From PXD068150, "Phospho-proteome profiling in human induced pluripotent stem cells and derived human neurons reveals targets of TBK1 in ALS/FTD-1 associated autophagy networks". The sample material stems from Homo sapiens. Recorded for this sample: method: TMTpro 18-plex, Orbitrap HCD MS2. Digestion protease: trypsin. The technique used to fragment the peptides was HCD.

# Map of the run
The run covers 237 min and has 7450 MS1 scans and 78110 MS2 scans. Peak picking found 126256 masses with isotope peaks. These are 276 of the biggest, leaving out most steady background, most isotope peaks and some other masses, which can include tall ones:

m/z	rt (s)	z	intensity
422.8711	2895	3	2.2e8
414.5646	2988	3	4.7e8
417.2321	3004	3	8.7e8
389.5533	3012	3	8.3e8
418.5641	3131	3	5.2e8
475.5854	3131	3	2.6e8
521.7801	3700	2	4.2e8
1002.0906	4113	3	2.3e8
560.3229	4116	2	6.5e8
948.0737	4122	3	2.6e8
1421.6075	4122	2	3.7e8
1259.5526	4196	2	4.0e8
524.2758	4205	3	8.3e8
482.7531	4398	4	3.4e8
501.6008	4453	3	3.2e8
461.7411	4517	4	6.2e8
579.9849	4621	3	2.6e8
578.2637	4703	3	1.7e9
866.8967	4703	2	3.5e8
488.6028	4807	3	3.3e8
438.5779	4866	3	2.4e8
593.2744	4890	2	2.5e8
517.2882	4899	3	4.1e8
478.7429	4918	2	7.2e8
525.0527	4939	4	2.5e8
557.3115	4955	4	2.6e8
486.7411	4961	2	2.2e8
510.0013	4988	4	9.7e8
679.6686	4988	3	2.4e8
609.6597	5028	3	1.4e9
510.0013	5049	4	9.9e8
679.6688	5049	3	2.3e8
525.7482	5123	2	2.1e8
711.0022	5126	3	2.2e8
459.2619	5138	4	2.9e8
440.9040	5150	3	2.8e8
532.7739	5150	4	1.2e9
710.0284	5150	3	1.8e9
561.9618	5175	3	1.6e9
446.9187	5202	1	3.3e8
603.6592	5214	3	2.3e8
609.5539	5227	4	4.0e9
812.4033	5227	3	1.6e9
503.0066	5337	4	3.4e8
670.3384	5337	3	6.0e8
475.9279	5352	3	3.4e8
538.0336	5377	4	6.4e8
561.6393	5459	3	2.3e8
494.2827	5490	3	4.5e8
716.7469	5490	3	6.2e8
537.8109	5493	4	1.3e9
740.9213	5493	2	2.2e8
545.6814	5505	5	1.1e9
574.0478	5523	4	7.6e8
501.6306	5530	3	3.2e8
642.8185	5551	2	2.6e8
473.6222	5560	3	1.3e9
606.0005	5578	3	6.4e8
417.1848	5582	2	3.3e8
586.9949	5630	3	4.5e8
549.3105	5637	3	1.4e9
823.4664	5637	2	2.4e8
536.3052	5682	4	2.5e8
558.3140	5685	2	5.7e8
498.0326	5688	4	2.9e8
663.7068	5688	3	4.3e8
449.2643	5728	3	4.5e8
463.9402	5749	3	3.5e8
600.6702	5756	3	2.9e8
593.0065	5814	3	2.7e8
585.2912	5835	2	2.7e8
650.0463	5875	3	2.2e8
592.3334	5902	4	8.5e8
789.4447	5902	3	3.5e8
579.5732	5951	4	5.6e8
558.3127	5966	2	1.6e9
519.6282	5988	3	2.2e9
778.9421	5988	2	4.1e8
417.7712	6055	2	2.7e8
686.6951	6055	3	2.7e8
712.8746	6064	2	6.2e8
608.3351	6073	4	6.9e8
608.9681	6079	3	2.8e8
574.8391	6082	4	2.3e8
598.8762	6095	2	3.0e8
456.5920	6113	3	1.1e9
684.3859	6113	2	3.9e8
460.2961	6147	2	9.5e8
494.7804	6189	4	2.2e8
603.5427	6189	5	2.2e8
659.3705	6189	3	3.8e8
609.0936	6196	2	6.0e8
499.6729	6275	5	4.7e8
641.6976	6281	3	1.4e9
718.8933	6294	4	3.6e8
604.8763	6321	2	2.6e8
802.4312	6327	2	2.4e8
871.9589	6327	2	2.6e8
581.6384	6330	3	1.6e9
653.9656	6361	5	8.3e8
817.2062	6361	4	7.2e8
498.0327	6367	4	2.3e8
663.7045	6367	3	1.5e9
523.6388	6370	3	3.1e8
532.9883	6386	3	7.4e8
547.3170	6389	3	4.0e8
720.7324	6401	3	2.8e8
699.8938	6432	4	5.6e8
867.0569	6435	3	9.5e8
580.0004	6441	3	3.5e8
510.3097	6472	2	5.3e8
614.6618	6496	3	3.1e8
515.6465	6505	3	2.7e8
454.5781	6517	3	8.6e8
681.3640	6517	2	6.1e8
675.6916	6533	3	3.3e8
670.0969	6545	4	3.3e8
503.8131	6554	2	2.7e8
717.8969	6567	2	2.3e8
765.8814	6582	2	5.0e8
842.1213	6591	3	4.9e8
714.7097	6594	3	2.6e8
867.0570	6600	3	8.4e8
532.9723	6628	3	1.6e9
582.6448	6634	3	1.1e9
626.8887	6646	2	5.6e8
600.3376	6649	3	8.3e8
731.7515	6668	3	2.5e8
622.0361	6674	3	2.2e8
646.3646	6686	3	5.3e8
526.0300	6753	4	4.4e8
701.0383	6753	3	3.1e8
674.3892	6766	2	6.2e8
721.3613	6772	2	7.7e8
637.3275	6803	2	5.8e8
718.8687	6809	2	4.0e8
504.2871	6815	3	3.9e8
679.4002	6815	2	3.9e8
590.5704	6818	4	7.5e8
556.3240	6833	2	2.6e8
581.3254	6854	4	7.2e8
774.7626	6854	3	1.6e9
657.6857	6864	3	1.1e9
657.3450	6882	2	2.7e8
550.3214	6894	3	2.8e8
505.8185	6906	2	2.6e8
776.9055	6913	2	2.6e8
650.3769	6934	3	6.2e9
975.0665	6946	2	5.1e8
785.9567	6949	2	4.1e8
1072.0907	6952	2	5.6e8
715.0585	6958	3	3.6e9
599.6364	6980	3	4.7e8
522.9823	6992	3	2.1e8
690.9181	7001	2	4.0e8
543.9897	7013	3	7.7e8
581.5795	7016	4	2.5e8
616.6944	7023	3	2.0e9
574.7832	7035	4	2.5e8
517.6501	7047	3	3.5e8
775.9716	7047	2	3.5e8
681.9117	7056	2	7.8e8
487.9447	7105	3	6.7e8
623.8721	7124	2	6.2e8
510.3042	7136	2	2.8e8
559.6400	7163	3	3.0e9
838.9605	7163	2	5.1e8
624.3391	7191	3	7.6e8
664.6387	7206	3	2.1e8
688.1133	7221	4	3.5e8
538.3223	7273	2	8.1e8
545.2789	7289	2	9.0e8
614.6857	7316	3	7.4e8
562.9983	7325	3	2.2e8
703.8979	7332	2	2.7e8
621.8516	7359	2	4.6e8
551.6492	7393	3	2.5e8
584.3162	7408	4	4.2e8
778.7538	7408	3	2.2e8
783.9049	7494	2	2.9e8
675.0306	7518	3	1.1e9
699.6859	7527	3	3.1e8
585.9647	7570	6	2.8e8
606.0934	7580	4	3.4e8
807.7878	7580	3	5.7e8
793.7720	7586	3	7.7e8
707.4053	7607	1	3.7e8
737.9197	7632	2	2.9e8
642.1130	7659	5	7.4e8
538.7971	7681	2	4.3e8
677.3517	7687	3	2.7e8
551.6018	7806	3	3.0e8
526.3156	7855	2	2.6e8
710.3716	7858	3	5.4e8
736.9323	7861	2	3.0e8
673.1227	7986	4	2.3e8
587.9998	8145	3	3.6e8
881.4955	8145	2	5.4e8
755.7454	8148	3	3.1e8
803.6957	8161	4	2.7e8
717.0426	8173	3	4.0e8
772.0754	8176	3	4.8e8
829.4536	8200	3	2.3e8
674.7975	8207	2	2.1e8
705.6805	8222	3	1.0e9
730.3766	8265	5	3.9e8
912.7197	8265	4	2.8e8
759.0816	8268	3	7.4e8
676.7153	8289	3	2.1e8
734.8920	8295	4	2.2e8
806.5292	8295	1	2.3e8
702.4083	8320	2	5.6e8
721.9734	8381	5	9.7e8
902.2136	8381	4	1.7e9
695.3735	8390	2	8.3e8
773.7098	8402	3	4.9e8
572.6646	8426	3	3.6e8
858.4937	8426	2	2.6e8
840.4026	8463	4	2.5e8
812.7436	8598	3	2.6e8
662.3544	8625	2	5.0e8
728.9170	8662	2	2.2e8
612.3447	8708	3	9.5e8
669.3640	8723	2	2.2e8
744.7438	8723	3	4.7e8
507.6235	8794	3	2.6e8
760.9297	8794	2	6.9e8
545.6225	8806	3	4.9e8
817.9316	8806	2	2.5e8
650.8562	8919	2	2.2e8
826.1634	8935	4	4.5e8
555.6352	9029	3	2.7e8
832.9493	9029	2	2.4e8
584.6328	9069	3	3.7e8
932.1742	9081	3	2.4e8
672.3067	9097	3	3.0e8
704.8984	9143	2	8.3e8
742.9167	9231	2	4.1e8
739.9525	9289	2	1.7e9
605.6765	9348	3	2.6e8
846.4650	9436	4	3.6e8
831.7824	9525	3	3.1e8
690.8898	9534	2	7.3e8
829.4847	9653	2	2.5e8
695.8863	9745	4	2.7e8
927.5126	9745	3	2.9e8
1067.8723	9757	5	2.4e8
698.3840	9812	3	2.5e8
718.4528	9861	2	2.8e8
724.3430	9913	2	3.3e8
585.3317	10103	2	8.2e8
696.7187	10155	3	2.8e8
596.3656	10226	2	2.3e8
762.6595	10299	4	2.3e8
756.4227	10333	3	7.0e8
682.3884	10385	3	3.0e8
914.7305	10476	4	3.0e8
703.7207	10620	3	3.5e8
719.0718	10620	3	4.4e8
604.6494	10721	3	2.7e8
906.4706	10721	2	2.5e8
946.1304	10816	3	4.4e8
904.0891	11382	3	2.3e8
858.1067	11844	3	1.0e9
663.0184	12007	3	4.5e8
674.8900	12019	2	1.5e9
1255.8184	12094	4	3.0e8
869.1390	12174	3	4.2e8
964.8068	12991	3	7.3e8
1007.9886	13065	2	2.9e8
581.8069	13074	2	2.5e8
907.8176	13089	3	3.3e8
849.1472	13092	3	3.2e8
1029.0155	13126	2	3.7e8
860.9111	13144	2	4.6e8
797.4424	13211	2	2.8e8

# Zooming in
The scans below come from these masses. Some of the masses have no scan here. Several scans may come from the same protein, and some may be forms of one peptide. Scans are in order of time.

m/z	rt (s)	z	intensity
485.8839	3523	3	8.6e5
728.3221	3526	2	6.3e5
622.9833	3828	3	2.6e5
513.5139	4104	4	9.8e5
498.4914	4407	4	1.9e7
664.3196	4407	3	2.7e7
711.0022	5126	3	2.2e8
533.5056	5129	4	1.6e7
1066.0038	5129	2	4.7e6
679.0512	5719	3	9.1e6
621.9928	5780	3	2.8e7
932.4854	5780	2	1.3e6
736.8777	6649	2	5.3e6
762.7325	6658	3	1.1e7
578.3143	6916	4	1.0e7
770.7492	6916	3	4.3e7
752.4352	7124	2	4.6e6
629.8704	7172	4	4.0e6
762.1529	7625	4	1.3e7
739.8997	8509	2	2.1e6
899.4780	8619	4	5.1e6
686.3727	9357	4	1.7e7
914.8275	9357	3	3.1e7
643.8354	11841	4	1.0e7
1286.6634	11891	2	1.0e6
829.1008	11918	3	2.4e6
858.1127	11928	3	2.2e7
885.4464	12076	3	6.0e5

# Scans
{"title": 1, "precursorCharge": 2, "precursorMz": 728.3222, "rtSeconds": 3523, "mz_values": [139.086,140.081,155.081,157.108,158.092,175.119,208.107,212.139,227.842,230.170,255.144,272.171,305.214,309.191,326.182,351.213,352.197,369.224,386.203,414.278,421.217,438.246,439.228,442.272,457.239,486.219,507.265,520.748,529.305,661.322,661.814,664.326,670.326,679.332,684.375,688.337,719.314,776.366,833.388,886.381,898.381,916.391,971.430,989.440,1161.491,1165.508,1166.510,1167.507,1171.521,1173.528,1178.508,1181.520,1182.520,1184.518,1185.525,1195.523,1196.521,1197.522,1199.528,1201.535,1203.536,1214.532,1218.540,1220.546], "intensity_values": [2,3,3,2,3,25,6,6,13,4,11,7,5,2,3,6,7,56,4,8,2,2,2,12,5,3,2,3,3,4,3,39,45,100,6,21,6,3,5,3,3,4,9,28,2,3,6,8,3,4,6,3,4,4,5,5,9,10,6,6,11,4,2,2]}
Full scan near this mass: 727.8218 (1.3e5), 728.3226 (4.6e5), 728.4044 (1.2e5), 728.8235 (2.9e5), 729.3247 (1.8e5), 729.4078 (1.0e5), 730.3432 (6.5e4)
Sequence: [+304.2071]-HSC[+57.0215]SGSS[+79.9663]PPR - good / [+304.2071]-HSC[+57.0215]SGS[+79.9663]SPPR - speculative
Matched peaks (top candidate): 175.119 is y1 | 272.171 is y2 | 369.224 is y3 | 442.272 is b1 | 529.305 is b2 | 776.366 is b4 | 833.388 is b5 | 157.108 is y1-H2O | 158.092 is y1-NH3 | 255.144 is y2-NH3 | 351.213 is y3-H2O | 352.197 is y3-NH3 | 438.246 is y4-H3PO4 | 916.391 is y9-H3PO4 | 989.440 is b7-H3PO4 | 414.278 is a1 | 679.332 is p-H3PO4^2 | 719.314 is p-H2O^2 | 305.214 is intact tag

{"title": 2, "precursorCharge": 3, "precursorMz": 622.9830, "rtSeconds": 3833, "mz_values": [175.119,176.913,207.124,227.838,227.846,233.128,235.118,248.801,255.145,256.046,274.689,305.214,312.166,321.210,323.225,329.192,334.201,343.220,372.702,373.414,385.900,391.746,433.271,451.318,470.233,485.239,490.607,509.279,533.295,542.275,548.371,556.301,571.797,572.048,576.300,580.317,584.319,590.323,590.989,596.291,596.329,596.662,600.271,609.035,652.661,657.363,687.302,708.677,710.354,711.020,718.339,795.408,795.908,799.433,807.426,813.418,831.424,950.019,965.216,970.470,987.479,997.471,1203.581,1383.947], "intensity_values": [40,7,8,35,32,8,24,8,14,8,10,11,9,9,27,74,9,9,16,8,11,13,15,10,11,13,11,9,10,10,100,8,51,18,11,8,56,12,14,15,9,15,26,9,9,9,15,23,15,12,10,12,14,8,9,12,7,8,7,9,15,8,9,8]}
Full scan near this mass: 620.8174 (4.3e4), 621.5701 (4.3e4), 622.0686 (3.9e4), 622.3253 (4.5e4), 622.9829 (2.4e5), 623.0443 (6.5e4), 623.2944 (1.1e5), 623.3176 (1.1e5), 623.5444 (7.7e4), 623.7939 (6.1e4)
Sequence: [+304.2071]-QSHSSSS[+79.9663]PHPK[+304.2071] - fair / [+304.2071]-QSHSSS[+79.9663]SPHPK[+304.2071] - speculative
Matched peaks (top candidate): 451.318 is y1 | 548.371 is y2 | 274.689 is y2^2 | 343.220 is y3^2 | 391.746 is y4^2 | 433.271 is b1 | 657.363 is b3 | 372.702 is b4^2 | 831.424 is b5 | 813.418 is b5-H2O | 987.479 is b7-H3PO4 | 590.323 is p-H3PO4^3 | 305.214 is intact tag

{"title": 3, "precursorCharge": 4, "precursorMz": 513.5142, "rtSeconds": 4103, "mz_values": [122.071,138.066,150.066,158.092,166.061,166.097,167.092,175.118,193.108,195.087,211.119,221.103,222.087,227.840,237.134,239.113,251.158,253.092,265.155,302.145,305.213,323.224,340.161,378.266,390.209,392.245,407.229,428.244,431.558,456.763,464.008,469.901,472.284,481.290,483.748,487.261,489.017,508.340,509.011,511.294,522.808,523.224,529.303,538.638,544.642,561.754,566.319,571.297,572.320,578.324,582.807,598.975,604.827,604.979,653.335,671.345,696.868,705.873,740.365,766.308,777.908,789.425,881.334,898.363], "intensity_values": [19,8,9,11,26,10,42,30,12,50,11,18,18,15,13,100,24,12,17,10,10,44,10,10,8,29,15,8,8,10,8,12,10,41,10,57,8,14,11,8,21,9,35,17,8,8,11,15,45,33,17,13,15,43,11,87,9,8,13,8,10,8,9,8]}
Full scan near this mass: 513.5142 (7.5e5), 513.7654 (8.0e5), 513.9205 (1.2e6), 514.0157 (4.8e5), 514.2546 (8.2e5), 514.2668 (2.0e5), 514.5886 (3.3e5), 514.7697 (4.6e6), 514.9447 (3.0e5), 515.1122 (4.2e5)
Sequence: [+304.2071]-THTTALAGRS[+79.9663]PSPASGR - good / [+304.2071]-T[+79.9663]HTTALAGRSPSPASGR - speculative
Matched peaks (top candidate): 175.118 is y1 | 390.209 is y4 | 487.261 is y5 | 671.345 is y7 | 561.754 is y11^2 | 469.901 is y14^3 | 529.303 is b8^2 | 158.092 is y1-NH3 | 302.145 is y3-NH3 | 653.335 is y7-H2O | 740.365 is y8-H3PO4 | 604.827 is y13-H3PO4^2 | 705.873 is y15-H3PO4^2 | 378.266 is a1 | 489.017 is p-H3PO4^4 | 509.011 is p-H2O^4 | 340.161 is internal HTT | 305.213 is intact tag

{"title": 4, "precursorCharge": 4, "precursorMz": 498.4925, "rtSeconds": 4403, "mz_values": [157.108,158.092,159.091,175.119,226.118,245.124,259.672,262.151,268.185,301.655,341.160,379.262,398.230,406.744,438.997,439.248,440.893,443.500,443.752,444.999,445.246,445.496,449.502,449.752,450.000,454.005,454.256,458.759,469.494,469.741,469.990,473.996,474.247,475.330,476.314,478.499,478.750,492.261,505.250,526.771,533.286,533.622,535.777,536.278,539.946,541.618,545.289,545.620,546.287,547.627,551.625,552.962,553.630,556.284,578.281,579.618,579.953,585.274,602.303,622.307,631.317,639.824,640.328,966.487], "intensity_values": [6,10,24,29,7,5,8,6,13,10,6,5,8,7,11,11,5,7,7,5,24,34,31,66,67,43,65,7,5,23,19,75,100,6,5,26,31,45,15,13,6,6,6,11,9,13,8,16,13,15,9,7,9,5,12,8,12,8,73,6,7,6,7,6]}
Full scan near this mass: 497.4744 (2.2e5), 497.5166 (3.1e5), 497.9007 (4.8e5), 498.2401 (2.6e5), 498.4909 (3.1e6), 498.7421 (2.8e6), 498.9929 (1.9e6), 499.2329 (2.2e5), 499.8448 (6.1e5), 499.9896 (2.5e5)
Sequence: [+304.2071]-GRS[+79.9663]RS[+79.9663]PQRPGWSR - firm
Matched peaks: 175.119 is y1 | 262.151 is y2 | 505.250 is y4 | 602.303 is y5 | 301.655 is y5^2 | 492.261 is y8^2 | 259.672 is b2^2 | 157.108 is y1-H2O | 158.092 is y1-NH3 | 245.124 is y2-NH3 | 585.274 is y5-NH3 | 966.487 is y8-NH3 | 526.771 is y9-H3PO4^2 | 473.996 is p-H3PO4^4 | 341.160 is internal PGW | 159.091 is imm. W | 474.247 is p-H3PO4^4 iso1

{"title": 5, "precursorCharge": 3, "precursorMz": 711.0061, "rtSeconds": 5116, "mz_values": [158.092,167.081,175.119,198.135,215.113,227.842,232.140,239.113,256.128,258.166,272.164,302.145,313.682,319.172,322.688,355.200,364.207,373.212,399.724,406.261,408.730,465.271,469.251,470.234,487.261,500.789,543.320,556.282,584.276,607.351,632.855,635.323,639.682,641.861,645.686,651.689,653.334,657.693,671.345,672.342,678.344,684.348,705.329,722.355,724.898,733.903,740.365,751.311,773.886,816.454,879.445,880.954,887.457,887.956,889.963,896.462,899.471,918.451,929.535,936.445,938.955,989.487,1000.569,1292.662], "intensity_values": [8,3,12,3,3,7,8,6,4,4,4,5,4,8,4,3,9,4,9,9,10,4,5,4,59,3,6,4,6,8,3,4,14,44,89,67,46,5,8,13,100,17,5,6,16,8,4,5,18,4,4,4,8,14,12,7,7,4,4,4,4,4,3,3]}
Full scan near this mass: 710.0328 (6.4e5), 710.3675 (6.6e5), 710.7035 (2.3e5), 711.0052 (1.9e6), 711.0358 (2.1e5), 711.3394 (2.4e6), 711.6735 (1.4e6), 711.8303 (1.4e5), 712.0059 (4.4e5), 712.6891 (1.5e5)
Compared with scan 3, this peptide measures about 79.97 Da heavier. The peaks in common include that scan's y1 and y5. Moved by the same mass: that scan's y7 to 751.311.
Sequence: [+304.2071]-THTTALAGRS[+79.9663]PS[+79.9663]PASGR - firm
Matched peaks: 175.119 is y1 | 232.140 is y2 | 319.172 is y3 | 487.261 is y5 | 751.311 is y7 | 406.261 is b1 | 543.320 is b2 | 272.164 is b2^2 | 322.688 is b3^2 | 373.212 is b4^2 | 816.454 is b5 | 408.730 is b5^2 | 929.535 is b6 | 465.271 is b6^2 | 1000.569 is b7 | 500.789 is b7^2 | 607.351 is b9^2 | 158.092 is y1-NH3 | 215.113 is y2-NH3 | 302.145 is y3-NH3 | 469.251 is y5-H2O | 470.234 is y5-NH3 | 556.282 is y6-H3PO4 | 653.334 is y7-H3PO4 | 313.682 is b3-H2O^2 | 364.207 is b4-H2O^2 | 399.724 is b5-H2O^2 | 641.861 is b10-H3PO4^2 | 773.886 is b12-H3PO4^2 | 678.344 is p-H3PO4^3 | 705.329 is p-NH3^3 | 239.113 is internal HT | 256.128 is internal PAS

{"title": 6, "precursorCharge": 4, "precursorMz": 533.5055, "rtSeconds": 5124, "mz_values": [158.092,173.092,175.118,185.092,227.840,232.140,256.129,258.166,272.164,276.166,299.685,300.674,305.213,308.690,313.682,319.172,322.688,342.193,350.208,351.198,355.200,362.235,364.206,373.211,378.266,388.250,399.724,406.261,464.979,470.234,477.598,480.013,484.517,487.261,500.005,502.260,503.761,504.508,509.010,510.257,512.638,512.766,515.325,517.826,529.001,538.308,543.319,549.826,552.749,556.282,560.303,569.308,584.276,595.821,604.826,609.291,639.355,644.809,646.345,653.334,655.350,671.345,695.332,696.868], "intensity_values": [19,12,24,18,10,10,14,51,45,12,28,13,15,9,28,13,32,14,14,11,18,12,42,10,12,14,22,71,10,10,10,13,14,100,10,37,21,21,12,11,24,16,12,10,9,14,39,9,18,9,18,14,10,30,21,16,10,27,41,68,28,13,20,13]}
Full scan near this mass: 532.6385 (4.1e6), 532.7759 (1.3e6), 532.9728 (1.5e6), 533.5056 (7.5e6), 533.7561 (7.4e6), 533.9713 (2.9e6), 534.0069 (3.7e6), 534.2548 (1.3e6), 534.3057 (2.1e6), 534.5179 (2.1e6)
Sequence: [+304.2071]-THTT[+79.9663]ALAGRS[+79.9663]PSPASGR - speculative / [+304.2071]-THTT[+79.9663]ALAGRSPS[+79.9663]PASGR - speculative / [+304.2071]-THTTALAGRS[+79.9663]PS[+79.9663]PASGR - speculative / [+304.2071]-THT[+79.9663]TALAGRS[+79.9663]PSPASGR - speculative
Matched peaks (top candidate): 175.118 is y1 | 232.140 is y2 | 319.172 is y3 | 487.261 is y5 | 671.345 is y7 | 406.261 is b1 | 543.319 is b2 | 272.164 is b2^2 | 322.688 is b3^2 | 158.092 is y1-NH3 | 470.234 is y5-NH3 | 556.282 is y6-H2O | 653.334 is y7-H2O | 512.766 is y11-H3PO4^2 | 552.749 is y11-H2O^2 | 569.308 is y12-H3PO4^2 | 609.291 is y12-H2O^2 | 604.826 is y13-H3PO4^2 | 644.809 is y13-H2O^2 | 695.332 is y14-H3PO4^2 | 313.682 is b3-H2O^2 | 364.206 is b4-H3PO4^2 | 399.724 is b5-H3PO4^2 | 378.266 is a1 | 515.325 is a2 | 509.010 is p-H3PO4^4 | 529.001 is p-H2O^4 | 185.092 is internal PS | 256.129 is internal SPA | 305.213 is intact tag

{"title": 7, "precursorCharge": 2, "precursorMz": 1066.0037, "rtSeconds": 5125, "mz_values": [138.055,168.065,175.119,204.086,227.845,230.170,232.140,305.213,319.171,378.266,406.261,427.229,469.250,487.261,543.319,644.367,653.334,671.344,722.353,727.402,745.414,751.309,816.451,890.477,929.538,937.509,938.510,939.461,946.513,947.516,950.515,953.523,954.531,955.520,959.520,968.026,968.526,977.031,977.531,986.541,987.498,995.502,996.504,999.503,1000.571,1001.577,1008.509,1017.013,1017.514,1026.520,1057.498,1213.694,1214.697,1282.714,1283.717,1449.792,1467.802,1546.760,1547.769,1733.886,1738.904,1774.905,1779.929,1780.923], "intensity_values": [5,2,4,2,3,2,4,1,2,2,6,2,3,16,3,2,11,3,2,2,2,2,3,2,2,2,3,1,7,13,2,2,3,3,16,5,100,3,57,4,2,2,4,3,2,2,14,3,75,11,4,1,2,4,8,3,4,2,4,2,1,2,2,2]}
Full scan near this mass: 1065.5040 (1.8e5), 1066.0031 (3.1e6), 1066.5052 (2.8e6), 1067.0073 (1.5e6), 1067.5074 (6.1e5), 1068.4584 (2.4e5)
Same neutral mass as scan 5, at another charge and at about the same time. Shared peaks include that scan's b5, b6, b7, y1, y2, y3, y5 and y7.
Sequence: [+304.2071]-THTTALAGRS[+79.9663]PS[+79.9663]PASGR - firm
Matched peaks: 175.119 is y1 | 232.140 is y2 | 319.171 is y3 | 487.261 is y5 | 751.309 is y7 | 406.261 is b1 | 543.319 is b2 | 644.367 is b3 | 745.414 is b4 | 816.451 is b5 | 929.538 is b6 | 1000.571 is b7 | 1213.694 is b9 | 469.250 is y5-H2O | 653.334 is y7-H3PO4 | 727.402 is b4-H2O | 1282.714 is b10-H3PO4 | 1546.760 is b12-H3PO4 | 378.266 is a1 | 1017.013 is p-H3PO4^2 | 1057.498 is p-NH3^2 | 305.213 is intact tag | 1001.577 is b7 iso1

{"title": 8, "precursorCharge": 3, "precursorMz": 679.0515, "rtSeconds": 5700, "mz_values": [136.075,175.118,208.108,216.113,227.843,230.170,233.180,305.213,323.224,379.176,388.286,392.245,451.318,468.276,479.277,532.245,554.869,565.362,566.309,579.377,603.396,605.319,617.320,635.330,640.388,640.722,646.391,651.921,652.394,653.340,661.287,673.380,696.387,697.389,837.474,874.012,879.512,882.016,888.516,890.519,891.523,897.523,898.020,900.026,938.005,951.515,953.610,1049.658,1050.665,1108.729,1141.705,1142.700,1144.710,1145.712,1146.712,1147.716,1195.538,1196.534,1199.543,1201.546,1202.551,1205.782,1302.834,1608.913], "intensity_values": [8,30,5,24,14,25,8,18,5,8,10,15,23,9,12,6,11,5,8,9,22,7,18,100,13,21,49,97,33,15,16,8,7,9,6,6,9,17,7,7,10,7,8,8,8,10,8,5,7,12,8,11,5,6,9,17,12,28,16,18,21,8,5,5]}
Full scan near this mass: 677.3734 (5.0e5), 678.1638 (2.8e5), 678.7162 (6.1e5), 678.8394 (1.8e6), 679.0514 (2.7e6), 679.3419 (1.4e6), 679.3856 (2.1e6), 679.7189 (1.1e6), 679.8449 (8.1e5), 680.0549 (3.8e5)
Sequence: [+304.2071]-SSSS[+79.9663]PPPK[+304.2071]QK[+304.2071] - firm
Matched peaks: 451.318 is y1 | 579.377 is y2 | 1108.729 is y4 | 554.869 is y4^2 | 1205.782 is y5 | 603.396 is y5^2 | 1302.834 is y6 | 651.921 is y6^2 | 392.245 is b1 | 479.277 is b2 | 566.309 is b3 | 635.330 is b4-H3PO4 | 646.391 is p-H3PO4^3 | 673.380 is p-NH3^3 | 305.213 is intact tag

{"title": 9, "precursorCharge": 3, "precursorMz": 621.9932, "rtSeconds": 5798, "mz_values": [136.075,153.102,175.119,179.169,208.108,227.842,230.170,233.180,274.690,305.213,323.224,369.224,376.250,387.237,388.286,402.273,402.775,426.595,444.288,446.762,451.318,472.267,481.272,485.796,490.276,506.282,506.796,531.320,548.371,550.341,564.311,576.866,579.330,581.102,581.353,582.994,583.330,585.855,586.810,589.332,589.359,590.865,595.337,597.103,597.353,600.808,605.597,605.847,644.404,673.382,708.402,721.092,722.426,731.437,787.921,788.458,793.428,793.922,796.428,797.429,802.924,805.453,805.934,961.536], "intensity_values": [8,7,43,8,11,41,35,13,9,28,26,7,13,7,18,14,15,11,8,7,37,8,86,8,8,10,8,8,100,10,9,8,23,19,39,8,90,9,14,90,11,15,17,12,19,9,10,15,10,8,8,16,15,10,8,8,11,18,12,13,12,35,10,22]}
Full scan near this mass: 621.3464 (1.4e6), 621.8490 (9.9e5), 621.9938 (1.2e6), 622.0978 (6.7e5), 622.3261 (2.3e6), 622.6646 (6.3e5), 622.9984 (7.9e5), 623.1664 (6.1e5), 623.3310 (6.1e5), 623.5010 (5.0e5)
Sequence: [+304.2071]-RSLSGSS[+79.9663]PC[+57.0215]PK[+304.2071] - good
Matched peaks: 451.318 is y1 | 548.371 is y2 | 274.690 is y2^2 | 708.402 is y3 | 805.453 is y4 | 446.762 is b6^2 | 531.320 is b2-NH3 | 644.404 is b3-NH3 | 731.437 is b4-NH3 | 788.458 is b5-NH3 | 961.536 is b7-H3PO4 | 481.272 is b7-H3PO4^2 | 589.332 is p-H3PO4^3 | 305.213 is intact tag

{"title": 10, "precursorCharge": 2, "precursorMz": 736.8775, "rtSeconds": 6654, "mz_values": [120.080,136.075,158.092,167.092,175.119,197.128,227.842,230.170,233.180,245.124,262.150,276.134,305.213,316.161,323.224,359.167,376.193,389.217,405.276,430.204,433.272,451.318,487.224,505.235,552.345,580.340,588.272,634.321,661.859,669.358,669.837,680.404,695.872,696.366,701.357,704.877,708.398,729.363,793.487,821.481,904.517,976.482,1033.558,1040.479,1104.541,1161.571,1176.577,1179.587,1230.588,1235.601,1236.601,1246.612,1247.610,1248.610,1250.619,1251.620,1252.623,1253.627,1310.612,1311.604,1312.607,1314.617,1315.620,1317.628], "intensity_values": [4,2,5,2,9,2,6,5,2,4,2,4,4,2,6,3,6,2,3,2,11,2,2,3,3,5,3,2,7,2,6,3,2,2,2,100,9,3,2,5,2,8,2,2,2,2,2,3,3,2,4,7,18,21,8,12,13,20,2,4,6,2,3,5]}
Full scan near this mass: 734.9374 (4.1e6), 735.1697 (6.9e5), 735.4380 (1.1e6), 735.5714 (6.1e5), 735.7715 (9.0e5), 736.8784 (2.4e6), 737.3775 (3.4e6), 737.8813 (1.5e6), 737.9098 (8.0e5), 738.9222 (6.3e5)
Sequence: [+304.2071]-QFQLM[+15.9949]ENSR - firm
Matched peaks: 175.119 is y1 | 262.150 is y2 | 376.193 is y3 | 505.235 is y4 | 1040.479 is y8 | 433.272 is b1 | 580.340 is b2 | 708.398 is b3 | 821.481 is b4 | 158.092 is y1-NH3 | 245.124 is y2-NH3 | 359.167 is y3-NH3 | 487.224 is y4-H2O | 588.272 is y5-CH4SO | 701.357 is y6-CH4SO | 976.482 is y8-CH4SO | 904.517 is b5-CH4SO | 1033.558 is b6-CH4SO | 405.276 is a1 | 552.345 is a2 | 680.404 is a3 | 793.487 is a4 | 704.877 is p-CH4SO^2 | 120.080 is imm. F | 305.213 is intact tag

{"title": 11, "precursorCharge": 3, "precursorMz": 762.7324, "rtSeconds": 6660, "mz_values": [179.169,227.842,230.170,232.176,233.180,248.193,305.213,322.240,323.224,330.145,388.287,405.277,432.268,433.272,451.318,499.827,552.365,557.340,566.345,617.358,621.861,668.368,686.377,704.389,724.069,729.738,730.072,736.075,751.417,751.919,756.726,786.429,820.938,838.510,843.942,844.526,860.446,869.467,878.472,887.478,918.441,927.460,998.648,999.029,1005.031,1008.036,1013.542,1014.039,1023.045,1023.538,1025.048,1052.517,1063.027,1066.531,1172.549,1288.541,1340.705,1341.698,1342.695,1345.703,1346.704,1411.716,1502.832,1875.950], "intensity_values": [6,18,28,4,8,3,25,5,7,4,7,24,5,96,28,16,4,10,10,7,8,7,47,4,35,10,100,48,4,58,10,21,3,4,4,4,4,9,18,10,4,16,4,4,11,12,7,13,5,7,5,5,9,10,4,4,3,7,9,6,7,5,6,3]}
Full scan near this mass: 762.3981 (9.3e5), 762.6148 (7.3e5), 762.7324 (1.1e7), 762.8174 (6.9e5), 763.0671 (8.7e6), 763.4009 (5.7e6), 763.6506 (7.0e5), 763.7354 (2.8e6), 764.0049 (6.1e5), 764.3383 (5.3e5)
Sequence: [+304.2071]-QPSS[+79.9663]PYEDK[+304.2071]DK[+304.2071] - firm
Matched peaks: 451.318 is y1 | 566.345 is y2 | 998.648 is y3 | 499.827 is y3^2 | 557.340 is y4^2 | 621.861 is y5^2 | 1502.832 is y7 | 751.919 is y7^2 | 927.460 is y10^2 | 433.272 is b1 | 617.358 is b3 | 1288.541 is b8 | 918.441 is b10^2 | 786.429 is y8-H3PO4^2 | 878.472 is y10-H3PO4^2 | 686.377 is b4-H3PO4 | 405.277 is a1 | 730.072 is p-H3PO4^3 | 756.726 is p-H2O^3 | 1052.517 is internal PYEDK[+304.2071]D | 305.213 is intact tag

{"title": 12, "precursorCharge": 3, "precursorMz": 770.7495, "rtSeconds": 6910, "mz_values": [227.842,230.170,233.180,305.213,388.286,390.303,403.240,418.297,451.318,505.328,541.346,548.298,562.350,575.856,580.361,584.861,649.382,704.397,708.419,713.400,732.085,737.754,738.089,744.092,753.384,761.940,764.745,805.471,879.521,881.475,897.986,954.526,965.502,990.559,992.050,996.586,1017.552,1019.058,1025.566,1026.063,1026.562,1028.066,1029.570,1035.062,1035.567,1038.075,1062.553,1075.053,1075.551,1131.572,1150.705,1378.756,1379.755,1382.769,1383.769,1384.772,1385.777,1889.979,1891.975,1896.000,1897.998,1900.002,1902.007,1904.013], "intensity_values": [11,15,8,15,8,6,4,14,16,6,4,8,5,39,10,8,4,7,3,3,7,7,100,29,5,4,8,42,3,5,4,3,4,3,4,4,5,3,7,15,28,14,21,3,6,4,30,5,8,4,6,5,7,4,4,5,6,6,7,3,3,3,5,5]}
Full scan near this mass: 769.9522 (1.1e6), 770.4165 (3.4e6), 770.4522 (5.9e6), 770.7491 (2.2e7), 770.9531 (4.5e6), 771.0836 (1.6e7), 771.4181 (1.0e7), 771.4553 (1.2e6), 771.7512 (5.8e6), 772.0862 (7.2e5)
Sequence: [+304.2071]-LSGSK[+304.2071]S[+79.9663]PC[+57.0215]PQEK[+304.2071] - firm
Matched peaks: 451.318 is y1 | 580.361 is y2 | 708.419 is y3 | 805.471 is y4 | 403.240 is y4^2 | 965.502 is y5 | 1062.553 is y6 | 418.297 is b1 | 505.328 is b2 | 562.350 is b3 | 649.382 is b4 | 541.346 is b5^2 | 753.384 is b8^2 | 1131.572 is y7-H3PO4 | 897.986 is y11-H3PO4^2 | 1150.705 is b6-H3PO4 | 575.856 is b6-H3PO4^2 | 704.397 is b8-H3PO4^2 | 881.475 is b11-H3PO4^2 | 390.303 is a1 | 738.089 is p-H3PO4^3 | 764.745 is p-H2O^3 | 305.213 is intact tag

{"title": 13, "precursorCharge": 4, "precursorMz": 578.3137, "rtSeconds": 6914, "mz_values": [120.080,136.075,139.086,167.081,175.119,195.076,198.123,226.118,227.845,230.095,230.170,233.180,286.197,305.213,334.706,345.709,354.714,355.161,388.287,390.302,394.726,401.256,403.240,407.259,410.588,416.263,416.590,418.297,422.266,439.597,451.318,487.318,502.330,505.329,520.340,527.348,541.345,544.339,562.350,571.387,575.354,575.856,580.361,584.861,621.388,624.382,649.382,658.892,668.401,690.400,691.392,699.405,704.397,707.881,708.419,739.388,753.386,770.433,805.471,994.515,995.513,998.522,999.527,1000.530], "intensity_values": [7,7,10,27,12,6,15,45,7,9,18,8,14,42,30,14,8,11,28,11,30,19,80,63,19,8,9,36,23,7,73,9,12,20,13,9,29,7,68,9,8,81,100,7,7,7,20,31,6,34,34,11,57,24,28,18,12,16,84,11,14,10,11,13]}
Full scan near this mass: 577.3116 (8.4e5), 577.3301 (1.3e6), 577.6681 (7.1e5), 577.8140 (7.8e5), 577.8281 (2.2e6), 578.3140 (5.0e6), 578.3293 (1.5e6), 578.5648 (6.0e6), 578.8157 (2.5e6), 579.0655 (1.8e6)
Same neutral mass as scan 12, at another charge and at about the same time. The peaks in common include scan 12's b4, b5^2, b8^2, y1, y2, y3, y4 and y4^2.
Sequence: [+304.2071]-LSGSK[+304.2071]S[+79.9663]PC[+57.0215]PQEK[+304.2071] - firm
Matched peaks: 451.318 is y1 | 580.361 is y2 | 708.419 is y3 | 354.714 is y3^2 | 805.471 is y4 | 403.240 is y4^2 | 418.297 is b1 | 505.329 is b2 | 562.350 is b3 | 649.382 is b4 | 541.345 is b5^2 | 753.386 is b8^2 | 691.392 is y3-NH3 | 345.709 is y3-H2O^2 | 394.726 is y4-NH3^2 | 487.318 is b2-H2O | 544.339 is b3-H2O | 575.856 is b6-H3PO4^2 | 624.382 is b7-H3PO4^2 | 704.397 is b8-H3PO4^2 | 390.302 is a1 | 621.388 is a4 | 198.123 is internal PQ-CO | 226.118 is internal PQ | 355.161 is internal PQE | 502.330 is internal SK[+304.2071]-H2O | 520.340 is internal SK[+304.2071] | 305.213 is intact tag

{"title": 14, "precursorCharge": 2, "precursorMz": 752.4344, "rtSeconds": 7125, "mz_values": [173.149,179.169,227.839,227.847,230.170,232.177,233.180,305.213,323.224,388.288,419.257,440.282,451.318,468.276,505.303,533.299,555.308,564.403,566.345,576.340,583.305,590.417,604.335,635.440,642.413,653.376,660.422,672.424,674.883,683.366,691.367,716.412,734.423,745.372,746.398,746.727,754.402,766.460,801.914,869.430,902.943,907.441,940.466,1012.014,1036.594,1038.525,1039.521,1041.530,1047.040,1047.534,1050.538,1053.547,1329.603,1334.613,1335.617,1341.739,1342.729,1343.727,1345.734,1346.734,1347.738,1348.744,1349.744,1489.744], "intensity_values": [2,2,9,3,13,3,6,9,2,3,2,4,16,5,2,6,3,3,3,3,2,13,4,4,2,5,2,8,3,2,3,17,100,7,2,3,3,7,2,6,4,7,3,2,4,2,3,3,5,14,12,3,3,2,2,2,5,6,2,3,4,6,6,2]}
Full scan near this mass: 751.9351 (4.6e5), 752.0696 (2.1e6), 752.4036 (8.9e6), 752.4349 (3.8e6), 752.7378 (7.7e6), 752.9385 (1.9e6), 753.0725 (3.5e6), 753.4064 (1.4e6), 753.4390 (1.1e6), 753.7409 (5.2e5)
Sequence: [+304.2071]-YSQADALK[+304.2071] - good
Matched peaks: 451.318 is y1 | 564.403 is y2 | 635.440 is y3 | 1036.594 is y7 | 468.276 is b1 | 555.308 is b2 | 683.366 is b3 | 754.402 is b4 | 869.430 is b5 | 940.466 is b6 | 1053.547 is b7 | 440.282 is a1 | 305.213 is intact tag

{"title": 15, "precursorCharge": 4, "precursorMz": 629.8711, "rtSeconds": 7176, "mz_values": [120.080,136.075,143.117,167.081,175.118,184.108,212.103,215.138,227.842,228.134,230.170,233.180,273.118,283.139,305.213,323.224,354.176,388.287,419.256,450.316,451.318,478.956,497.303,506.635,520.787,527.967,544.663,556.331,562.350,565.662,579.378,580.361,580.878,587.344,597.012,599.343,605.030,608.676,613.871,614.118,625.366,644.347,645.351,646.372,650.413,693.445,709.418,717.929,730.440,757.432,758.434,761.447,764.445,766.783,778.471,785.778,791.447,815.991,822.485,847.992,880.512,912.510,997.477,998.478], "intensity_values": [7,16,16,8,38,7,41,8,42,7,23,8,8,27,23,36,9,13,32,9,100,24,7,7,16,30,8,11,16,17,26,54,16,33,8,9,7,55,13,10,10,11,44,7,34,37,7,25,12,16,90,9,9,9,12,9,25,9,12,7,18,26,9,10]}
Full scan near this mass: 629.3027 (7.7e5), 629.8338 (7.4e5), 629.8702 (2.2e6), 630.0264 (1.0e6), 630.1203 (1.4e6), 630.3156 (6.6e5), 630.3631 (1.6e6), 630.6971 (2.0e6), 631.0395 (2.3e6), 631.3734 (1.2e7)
Sequence: [+304.2071]-K[+304.2071]VRPSEEM[+15.9949]LELEK[+304.2071] - good
Matched peaks: 451.318 is y1 | 580.361 is y2 | 693.445 is y3 | 822.485 is y4 | 717.929 is b7^2 | 478.956 is b7^3 | 791.447 is b8^2 | 527.967 is b8^3 | 847.992 is b9^2 | 565.662 is b9^3 | 912.510 is b10^2 | 608.676 is b10^3 | 646.372 is b11^3 | 562.350 is y2-H2O | 709.418 is b7-NH3^2 | 613.871 is p-CH4SO^4 | 625.366 is p-H2O^4 | 305.213 is intact tag | 614.118 is p-CH4SO^4 iso1
Probably mixed in: [+304.2071]-NPELPNAAQAQK[+304.2071] (3+), giving 579.378 is y2 | 645.351 is b3 | 650.413 is y3 | 758.434 is b4 | 778.471 is y4

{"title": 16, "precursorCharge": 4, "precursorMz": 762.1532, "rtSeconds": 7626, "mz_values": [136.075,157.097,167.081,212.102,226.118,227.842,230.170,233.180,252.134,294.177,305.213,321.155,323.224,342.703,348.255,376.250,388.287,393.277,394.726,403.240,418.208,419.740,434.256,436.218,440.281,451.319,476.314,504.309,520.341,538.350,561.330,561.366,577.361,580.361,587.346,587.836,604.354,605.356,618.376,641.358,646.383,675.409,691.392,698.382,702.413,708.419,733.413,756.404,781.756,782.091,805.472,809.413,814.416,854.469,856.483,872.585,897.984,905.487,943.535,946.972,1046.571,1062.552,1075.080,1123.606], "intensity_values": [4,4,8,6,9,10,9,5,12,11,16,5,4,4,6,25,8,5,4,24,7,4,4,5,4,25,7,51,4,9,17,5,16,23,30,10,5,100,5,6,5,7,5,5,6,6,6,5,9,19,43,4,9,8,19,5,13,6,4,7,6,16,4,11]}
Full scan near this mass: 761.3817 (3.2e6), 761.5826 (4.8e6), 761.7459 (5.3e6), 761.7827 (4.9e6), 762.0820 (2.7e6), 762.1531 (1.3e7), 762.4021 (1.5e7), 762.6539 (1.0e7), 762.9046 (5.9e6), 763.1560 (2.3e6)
Compared with scan 12, the neutral mass is about 735.36 Da heavier. Shared peaks include that scan's y1, y2, y3, y4, y4^2 and y6.
Sequence: [+304.2071]-AQTPPGPSLSGSK[+304.2071]S[+79.9663]PC[+57.0215]PQEK[+304.2071] - fair / [+304.2071]-AQTPPGPSLSGS[+79.9663]K[+304.2071]SPC[+57.0215]PQEK[+304.2071] - speculative
Matched peaks (top candidate): 451.319 is y1 | 580.361 is y2 | 708.419 is y3 | 805.472 is y4 | 403.240 is y4^2 | 1062.552 is y6 | 946.972 is y11^2 | 814.416 is y17^3 | 376.250 is b1 | 504.309 is b2 | 605.356 is b3 | 702.413 is b4 | 856.483 is b6 | 691.392 is y3-NH3 | 394.726 is y4-NH3^2 | 854.469 is y10-H3PO4^2 | 897.984 is y11-H3PO4^2 | 1046.571 is y14-H3PO4^2 | 1075.080 is y15-H3PO4^2 | 1123.606 is y16-H3PO4^2 | 587.346 is b3-H2O | 943.535 is b14-H3PO4^2 | 348.255 is a1 | 476.314 is a2 | 577.361 is a3 | 226.118 is internal PQ | 252.134 is internal PPG | 436.218 is internal PPGPS | 520.341 is internal SK[+304.2071] | 305.213 is intact tag

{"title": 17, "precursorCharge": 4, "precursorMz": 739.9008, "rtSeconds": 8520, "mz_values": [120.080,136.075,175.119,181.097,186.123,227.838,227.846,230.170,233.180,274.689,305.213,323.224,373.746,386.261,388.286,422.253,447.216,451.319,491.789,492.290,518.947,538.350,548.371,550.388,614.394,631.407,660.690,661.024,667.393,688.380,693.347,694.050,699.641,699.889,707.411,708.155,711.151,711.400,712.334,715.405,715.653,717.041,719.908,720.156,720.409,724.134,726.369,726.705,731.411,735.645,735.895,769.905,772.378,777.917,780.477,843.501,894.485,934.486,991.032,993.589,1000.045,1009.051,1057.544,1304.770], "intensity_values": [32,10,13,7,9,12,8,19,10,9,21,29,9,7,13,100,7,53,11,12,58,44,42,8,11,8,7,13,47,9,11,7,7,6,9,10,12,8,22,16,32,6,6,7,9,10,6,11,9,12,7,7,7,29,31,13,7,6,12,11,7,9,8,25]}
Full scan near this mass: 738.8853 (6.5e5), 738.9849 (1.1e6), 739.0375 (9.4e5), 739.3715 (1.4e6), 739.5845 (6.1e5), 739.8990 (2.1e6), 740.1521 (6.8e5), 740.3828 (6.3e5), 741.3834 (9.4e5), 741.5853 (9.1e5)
Sequence: [+304.2071]-GRLPN[+0.9840]NSSRPST[+79.9663]PTINVLESK[+304.2071] - good
Matched peaks: 451.319 is y1 | 538.350 is y2 | 667.393 is y3 | 780.477 is y4 | 993.589 is y6 | 1304.770 is y9 | 1057.544 is y16^2 | 843.501 is b5 | 422.253 is b5^2 | 693.347 is b16^3 | 726.369 is b17^3 | 614.394 is b3-NH3 | 777.917 is b12-H3PO4^2 | 715.405 is p-H3PO4^4 | 735.645 is p-NH3^4 | 305.213 is intact tag | 715.653 is p-H3PO4^4 iso1 | 726.705 is b17^3 iso1 | 735.895 is p-NH3^4 iso1

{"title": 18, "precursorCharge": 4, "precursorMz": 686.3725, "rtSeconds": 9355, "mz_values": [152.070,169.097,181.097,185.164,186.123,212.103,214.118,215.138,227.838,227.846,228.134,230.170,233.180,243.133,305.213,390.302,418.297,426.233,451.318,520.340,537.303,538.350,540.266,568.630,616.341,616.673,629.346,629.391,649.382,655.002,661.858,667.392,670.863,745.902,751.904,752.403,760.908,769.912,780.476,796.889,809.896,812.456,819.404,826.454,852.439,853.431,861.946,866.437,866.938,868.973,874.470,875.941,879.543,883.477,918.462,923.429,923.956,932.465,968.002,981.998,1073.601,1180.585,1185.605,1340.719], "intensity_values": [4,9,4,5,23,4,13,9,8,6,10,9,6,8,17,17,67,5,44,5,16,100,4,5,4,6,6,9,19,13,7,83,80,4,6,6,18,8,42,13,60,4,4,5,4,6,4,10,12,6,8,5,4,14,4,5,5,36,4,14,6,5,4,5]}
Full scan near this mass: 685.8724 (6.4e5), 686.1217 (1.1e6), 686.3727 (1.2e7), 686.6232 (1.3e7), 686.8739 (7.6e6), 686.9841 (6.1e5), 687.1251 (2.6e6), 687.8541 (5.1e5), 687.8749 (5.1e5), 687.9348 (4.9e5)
Relative to scan 17, this peptide measures about 214.11 Da lighter. Recurring here: that scan's y1, y2, y3 and y4. Moved by the same mass: that scan's b5 to 629.391 (b3 here).
Sequence: [+304.2071]-LPNNSSRPST[+79.9663]PTINVLESK[+304.2071] - good / [+304.2071]-LPNNSSRPS[+79.9663]TPTINVLESK[+304.2071] - speculative
Matched peaks (top candidate): 451.318 is y1 | 538.350 is y2 | 667.392 is y3 | 780.476 is y4 | 879.543 is y5 | 418.297 is b1 | 629.391 is b3 | 1073.601 is b7 | 537.303 is b7^2 | 629.346 is b9^2 | 932.465 is b14^2 | 981.998 is b15^2 | 520.340 is y2-H2O | 649.382 is y3-H2O | 812.456 is b5-H2O | 1340.719 is b10-H3PO4 | 670.863 is b10-H3PO4^2 | 769.912 is b12-H3PO4^2 | 809.896 is b12-H2O^2 | 826.454 is b13-H3PO4^2 | 866.437 is b13-H2O^2 | 866.938 is b13-NH3^2 | 883.477 is b14-H3PO4^2 | 923.956 is b14-NH3^2 | 390.302 is a1 | 186.123 is internal NV-CO | 212.103 is internal PN | 214.118 is internal NV | 215.138 is internal TI | 228.134 is internal IN | 243.133 is internal LE | 426.233 is internal PTIN | 305.213 is intact tag

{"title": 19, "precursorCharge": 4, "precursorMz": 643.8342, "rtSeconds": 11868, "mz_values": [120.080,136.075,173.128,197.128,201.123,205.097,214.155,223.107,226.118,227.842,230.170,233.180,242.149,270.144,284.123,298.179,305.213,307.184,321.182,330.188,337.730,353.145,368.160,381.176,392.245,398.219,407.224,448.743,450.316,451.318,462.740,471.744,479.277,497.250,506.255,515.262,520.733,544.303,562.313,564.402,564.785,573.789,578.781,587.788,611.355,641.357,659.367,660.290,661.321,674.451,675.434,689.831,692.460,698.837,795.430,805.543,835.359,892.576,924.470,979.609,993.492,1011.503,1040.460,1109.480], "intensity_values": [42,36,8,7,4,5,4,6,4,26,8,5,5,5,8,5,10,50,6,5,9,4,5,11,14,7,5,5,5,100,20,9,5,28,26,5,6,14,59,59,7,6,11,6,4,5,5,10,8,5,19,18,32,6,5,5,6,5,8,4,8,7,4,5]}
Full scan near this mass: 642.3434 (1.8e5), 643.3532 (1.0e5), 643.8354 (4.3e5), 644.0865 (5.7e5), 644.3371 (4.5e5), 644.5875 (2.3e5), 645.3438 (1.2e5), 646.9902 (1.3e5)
Sequence: [+304.2071]-SST[+79.9663]PPGESYFGVSSLQLK[+304.2071] - good / [+304.2071]-SS[+79.9663]TPPGESYFGVSSLQLK[+304.2071] - speculative
Matched peaks (top candidate): 451.318 is y1 | 564.402 is y2 | 692.460 is y3 | 805.543 is y4 | 892.576 is y5 | 979.609 is y6 | 392.245 is b1 | 479.277 is b2 | 660.290 is b3 | 1040.460 is b7 | 674.451 is y3-H2O | 675.434 is y3-NH3 | 562.313 is b3-H3PO4 | 659.367 is b4-H3PO4 | 1109.480 is b8-H2O | 173.128 is internal SL-CO | 201.123 is internal SL | 205.097 is internal FG | 214.155 is internal LQ-CO | 242.149 is internal LQ | 284.123 is internal PGE | 368.160 is internal YFG | 381.176 is internal PPGE | 120.080 is imm. F | 136.075 is imm. Y | 305.213 is intact tag

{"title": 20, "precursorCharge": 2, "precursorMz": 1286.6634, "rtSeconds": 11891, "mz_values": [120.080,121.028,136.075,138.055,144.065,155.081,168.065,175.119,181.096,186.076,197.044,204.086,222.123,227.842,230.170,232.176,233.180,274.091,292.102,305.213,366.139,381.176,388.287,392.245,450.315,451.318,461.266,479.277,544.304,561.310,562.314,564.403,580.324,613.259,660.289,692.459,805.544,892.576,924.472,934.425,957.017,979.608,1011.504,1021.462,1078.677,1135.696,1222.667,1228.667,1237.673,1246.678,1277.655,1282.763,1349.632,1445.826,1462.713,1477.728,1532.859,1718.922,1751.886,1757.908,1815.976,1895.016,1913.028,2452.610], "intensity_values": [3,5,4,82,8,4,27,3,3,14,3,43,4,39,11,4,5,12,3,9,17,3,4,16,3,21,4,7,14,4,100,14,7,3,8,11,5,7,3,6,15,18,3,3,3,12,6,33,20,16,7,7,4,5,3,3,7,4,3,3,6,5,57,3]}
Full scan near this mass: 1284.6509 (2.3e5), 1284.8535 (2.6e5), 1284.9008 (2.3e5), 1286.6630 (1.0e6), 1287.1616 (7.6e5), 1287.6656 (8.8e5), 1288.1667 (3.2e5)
Same neutral mass as scan 19, in a different charge state and at about the same time. Recurring here: that scan's b2, b3, y1, y2, y3, y4, y5 and y6.
Sequence: [+304.2071]-SST[+79.9663]PPGESYFGVSSLQLK[+304.2071] - firm
Matched peaks: 451.318 is y1 | 564.403 is y2 | 692.459 is y3 | 805.544 is y4 | 892.576 is y5 | 979.608 is y6 | 1078.677 is y7 | 1135.696 is y8 | 1282.763 is y9 | 1445.826 is y10 | 1532.859 is y11 | 1718.922 is y13 | 1815.976 is y14 | 1913.028 is y15 | 957.017 is y15^2 | 392.245 is b1 | 479.277 is b2 | 660.289 is b3 | 1895.016 is y15-H2O | 461.266 is b2-H2O | 562.314 is b3-H3PO4 | 1237.673 is p-H3PO4^2 | 1277.655 is p-H2O^2 | 155.081 is internal PG | 381.176 is internal PPGE | 120.080 is imm. F | 136.075 is imm. Y | 305.213 is intact tag

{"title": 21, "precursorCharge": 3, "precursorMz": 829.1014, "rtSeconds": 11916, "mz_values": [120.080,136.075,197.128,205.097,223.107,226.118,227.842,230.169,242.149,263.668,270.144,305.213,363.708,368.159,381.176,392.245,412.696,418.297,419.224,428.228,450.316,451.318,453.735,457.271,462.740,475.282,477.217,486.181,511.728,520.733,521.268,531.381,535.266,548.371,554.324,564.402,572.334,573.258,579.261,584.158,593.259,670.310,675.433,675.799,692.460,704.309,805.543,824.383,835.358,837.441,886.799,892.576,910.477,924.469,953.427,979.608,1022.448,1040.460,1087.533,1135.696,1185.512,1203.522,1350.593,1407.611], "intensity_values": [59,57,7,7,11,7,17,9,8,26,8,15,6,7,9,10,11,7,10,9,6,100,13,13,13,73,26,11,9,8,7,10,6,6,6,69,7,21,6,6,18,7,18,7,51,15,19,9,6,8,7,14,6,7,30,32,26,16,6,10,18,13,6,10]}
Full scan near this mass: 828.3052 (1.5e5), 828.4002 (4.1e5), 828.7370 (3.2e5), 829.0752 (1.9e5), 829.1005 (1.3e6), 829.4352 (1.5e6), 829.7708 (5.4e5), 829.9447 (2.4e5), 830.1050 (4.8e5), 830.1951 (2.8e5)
Compared with scan 19, this peptide measures about 87.03 Da lighter. The peaks in common include that scan's b1, y1, y2, y3, y4, y5 and y6. Moved by the same mass: that scan's b3 to 573.258 (b2 here), b7 to 953.427 (b6 here).
Sequence: [+304.2071]-ST[+79.9663]PPGESYFGVSSLQLK[+304.2071] - good / [+304.2071]-S[+79.9663]TPPGESYFGVSSLQLK[+304.2071] - speculative
Matched peaks (top candidate): 451.318 is y1 | 564.402 is y2 | 692.460 is y3 | 805.543 is y4 | 892.576 is y5 | 979.608 is y6 | 1135.696 is y8 | 392.245 is b1 | 573.258 is b2 | 670.310 is b3 | 824.383 is b5 | 953.427 is b6 | 1040.460 is b7 | 1203.522 is b8 | 1350.593 is b9 | 1407.611 is b10 | 675.433 is y3-NH3 | 475.282 is b2-H3PO4 | 572.334 is b3-H3PO4 | 1022.448 is b7-H2O | 1185.512 is b8-H2O | 205.097 is internal FG | 242.149 is internal LQ | 368.159 is internal YFG | 381.176 is internal PPGE | 120.080 is imm. F | 136.075 is imm. Y | 305.213 is intact tag

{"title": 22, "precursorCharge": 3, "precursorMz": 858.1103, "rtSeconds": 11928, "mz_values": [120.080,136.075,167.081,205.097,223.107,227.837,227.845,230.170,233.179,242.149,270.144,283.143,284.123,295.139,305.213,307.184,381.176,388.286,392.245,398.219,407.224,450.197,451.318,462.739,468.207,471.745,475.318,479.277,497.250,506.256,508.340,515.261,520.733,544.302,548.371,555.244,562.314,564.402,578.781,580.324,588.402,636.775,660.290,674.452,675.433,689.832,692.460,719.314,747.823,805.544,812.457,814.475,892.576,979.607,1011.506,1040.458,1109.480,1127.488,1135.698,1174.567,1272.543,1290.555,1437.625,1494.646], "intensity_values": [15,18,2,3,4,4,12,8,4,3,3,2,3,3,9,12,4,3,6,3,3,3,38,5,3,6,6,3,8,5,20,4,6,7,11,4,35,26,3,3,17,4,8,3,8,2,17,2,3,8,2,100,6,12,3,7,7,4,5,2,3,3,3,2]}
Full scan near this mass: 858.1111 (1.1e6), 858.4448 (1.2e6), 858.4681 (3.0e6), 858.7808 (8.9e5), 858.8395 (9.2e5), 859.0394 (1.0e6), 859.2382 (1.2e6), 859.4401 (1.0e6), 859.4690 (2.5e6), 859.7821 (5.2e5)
Same neutral mass as scan 19, in a different charge state. Shared peaks include that scan's b3, b7, y1, y2, y3, y4, y5 and y6.
Sequence: [+304.2071]-SST[+79.9663]PPGESYFGVSSLQLK[+304.2071] - firm
Matched peaks: 451.318 is y1 | 564.402 is y2 | 692.460 is y3 | 805.544 is y4 | 892.576 is y5 | 979.607 is y6 | 1135.698 is y8 | 392.245 is b1 | 479.277 is b2 | 660.290 is b3 | 1040.458 is b7 | 1127.488 is b8 | 1290.555 is b9 | 1437.625 is b10 | 1494.646 is b11 | 674.452 is y3-H2O | 675.433 is y3-NH3 | 562.314 is b3-H3PO4 | 1109.480 is b8-H2O | 1272.543 is b9-H2O | 205.097 is internal FG | 242.149 is internal LQ | 284.123 is internal PGE | 381.176 is internal PPGE | 468.207 is internal PPGES | 120.080 is imm. F | 136.075 is imm. Y | 305.213 is intact tag

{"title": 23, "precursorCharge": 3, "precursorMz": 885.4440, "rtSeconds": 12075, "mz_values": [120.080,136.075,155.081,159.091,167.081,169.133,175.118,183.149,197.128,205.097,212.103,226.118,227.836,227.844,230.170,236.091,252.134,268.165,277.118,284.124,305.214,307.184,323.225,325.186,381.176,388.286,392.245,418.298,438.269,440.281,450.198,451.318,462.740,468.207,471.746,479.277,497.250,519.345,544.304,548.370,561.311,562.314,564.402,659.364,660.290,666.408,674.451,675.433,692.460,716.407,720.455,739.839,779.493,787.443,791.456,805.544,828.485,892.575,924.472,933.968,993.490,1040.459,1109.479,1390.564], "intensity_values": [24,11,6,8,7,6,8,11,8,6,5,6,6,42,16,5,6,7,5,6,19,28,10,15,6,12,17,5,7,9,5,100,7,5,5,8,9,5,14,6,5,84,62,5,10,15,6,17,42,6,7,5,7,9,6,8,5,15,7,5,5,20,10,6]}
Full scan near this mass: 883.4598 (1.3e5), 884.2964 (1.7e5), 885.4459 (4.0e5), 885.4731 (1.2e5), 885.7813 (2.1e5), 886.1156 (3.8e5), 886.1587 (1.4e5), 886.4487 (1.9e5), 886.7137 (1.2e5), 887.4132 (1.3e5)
Sequence: [+304.2071]-SST[+79.9663]PPGES[+79.9663]YFGVSSLQLK[+304.2071] selected as M+2 - tentative / [+304.2071]-SST[+79.9663]PPGESYFGVS[+79.9663]SLQLK[+304.2071] selected as M+2 - speculative
Matched peaks (top candidate): 451.318 is y1 | 564.402 is y2 | 692.460 is y3 | 805.544 is y4 | 892.575 is y5 | 392.245 is b1 | 479.277 is b2 | 660.290 is b3 | 1040.459 is b7 | 674.451 is y3-H2O | 675.433 is y3-NH3 | 562.314 is b3-H3PO4 | 659.364 is b4-H3PO4 | 1109.479 is b8-H3PO4 | 155.081 is internal PG | 205.097 is internal FG | 252.134 is internal PPG | 284.124 is internal PGE | 381.176 is internal PPGE | 120.080 is imm. F | 136.075 is imm. Y | 305.214 is intact tag

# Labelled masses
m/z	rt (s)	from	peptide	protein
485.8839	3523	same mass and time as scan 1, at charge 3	[+304.2071]-HSC[+57.0215]SGSS[+79.9663]PPR (site uncertain)	SRRM2
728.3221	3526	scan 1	[+304.2071]-HSC[+57.0215]SGSS[+79.9663]PPR (site uncertain)	SRRM2
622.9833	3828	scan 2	[+304.2071]-QSHSSSS[+79.9663]PHPK[+304.2071] (site uncertain)	SRRM2
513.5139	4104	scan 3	[+304.2071]-THTTALAGRS[+79.9663]PSPASGR (site uncertain)	SRRM2
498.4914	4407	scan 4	[+304.2071]-GRS[+79.9663]RS[+79.9663]PQRPGWSR	SRRM2
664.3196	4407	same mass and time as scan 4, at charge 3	[+304.2071]-GRS[+79.9663]RS[+79.9663]PQRPGWSR	SRRM2
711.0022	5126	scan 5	[+304.2071]-THTTALAGRS[+79.9663]PS[+79.9663]PASGR	SRRM2
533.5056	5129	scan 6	[+304.2071]-THTT[+79.9663]ALAGRS[+79.9663]PSPASGR (site uncertain)	SRRM2
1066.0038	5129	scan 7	[+304.2071]-THTTALAGRS[+79.9663]PS[+79.9663]PASGR	SRRM2
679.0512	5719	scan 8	[+304.2071]-SSSS[+79.9663]PPPK[+304.2071]QK[+304.2071]	SRRM2
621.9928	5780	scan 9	[+304.2071]-RSLSGSS[+79.9663]PC[+57.0215]PK[+304.2071]	SRRM2
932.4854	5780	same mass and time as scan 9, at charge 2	[+304.2071]-RSLSGSS[+79.9663]PC[+57.0215]PK[+304.2071]	SRRM2
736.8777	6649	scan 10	[+304.2071]-QFQLM[+15.9949]ENSR	PALM2AKAP2
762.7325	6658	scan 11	[+304.2071]-QPSS[+79.9663]PYEDK[+304.2071]DK[+304.2071]	SRRM2
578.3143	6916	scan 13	[+304.2071]-LSGSK[+304.2071]S[+79.9663]PC[+57.0215]PQEK[+304.2071]	SRRM2
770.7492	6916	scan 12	[+304.2071]-LSGSK[+304.2071]S[+79.9663]PC[+57.0215]PQEK[+304.2071]	SRRM2
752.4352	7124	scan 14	[+304.2071]-YSQADALK[+304.2071]	EZH2 (or a close relative)
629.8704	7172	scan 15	[+304.2071]-K[+304.2071]VRPSEEM[+15.9949]LELEK[+304.2071]	PALM2AKAP2
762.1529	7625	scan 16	[+304.2071]-AQTPPGPSLSGSK[+304.2071]S[+79.9663]PC[+57.0215]PQEK[+304.2071] (site uncertain)	SRRM2
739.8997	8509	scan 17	[+304.2071]-GRLPN[+0.9840]NSSRPST[+79.9663]PTINVLESK[+304.2071]	EZH2
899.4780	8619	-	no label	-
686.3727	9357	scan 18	[+304.2071]-LPNNSSRPST[+79.9663]PTINVLESK[+304.2071] (site uncertain)	EZH2
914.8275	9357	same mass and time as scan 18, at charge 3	[+304.2071]-LPNNSSRPST[+79.9663]PTINVLESK[+304.2071] (site uncertain)	EZH2
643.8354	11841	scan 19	[+304.2071]-SST[+79.9663]PPGESYFGVSSLQLK[+304.2071] (site uncertain)	SRRM2
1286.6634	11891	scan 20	[+304.2071]-SST[+79.9663]PPGESYFGVSSLQLK[+304.2071]	SRRM2
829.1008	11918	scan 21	[+304.2071]-ST[+79.9663]PPGESYFGVSSLQLK[+304.2071] (site uncertain)	SRRM2
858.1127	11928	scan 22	[+304.2071]-SST[+79.9663]PPGESYFGVSSLQLK[+304.2071]	SRRM2
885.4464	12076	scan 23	[+304.2071]-SST[+79.9663]PPGES[+79.9663]YFGVSSLQLK[+304.2071] selected as M+2 (site uncertain)	SRRM2

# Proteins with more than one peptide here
- Scans 1, 2, 3, 4, 5, 6, 7, 8, 9, 11, 12, 13, 16, 19, 20, 21, 22 and 23: 11 peptides of Serine/arginine repetitive matrix protein 2 (SRRM2, Q9UQ35). These scans cover residues 286-302, 330-340, 532-544, 777-787, 817-826, 833-843, 889-898, 1001-1020 and 1041-1058 of its 2752 residues.
- Scans 10 and 15: 2 peptides of PALM2-AKAP2 fusion protein (PALM2AKAP2, Q9Y2D5). These scans cover residues 439-451 and 560-568 of its 1103 residues.
- Scans 14, 17 and 18: 3 peptides of Histone-lysine N-methyltransferase EZH2 (EZH2, Q15910). These scans cover residues 356-376 and 728-735 of its 746 residues. 1 of the peptides could also come from a close relative.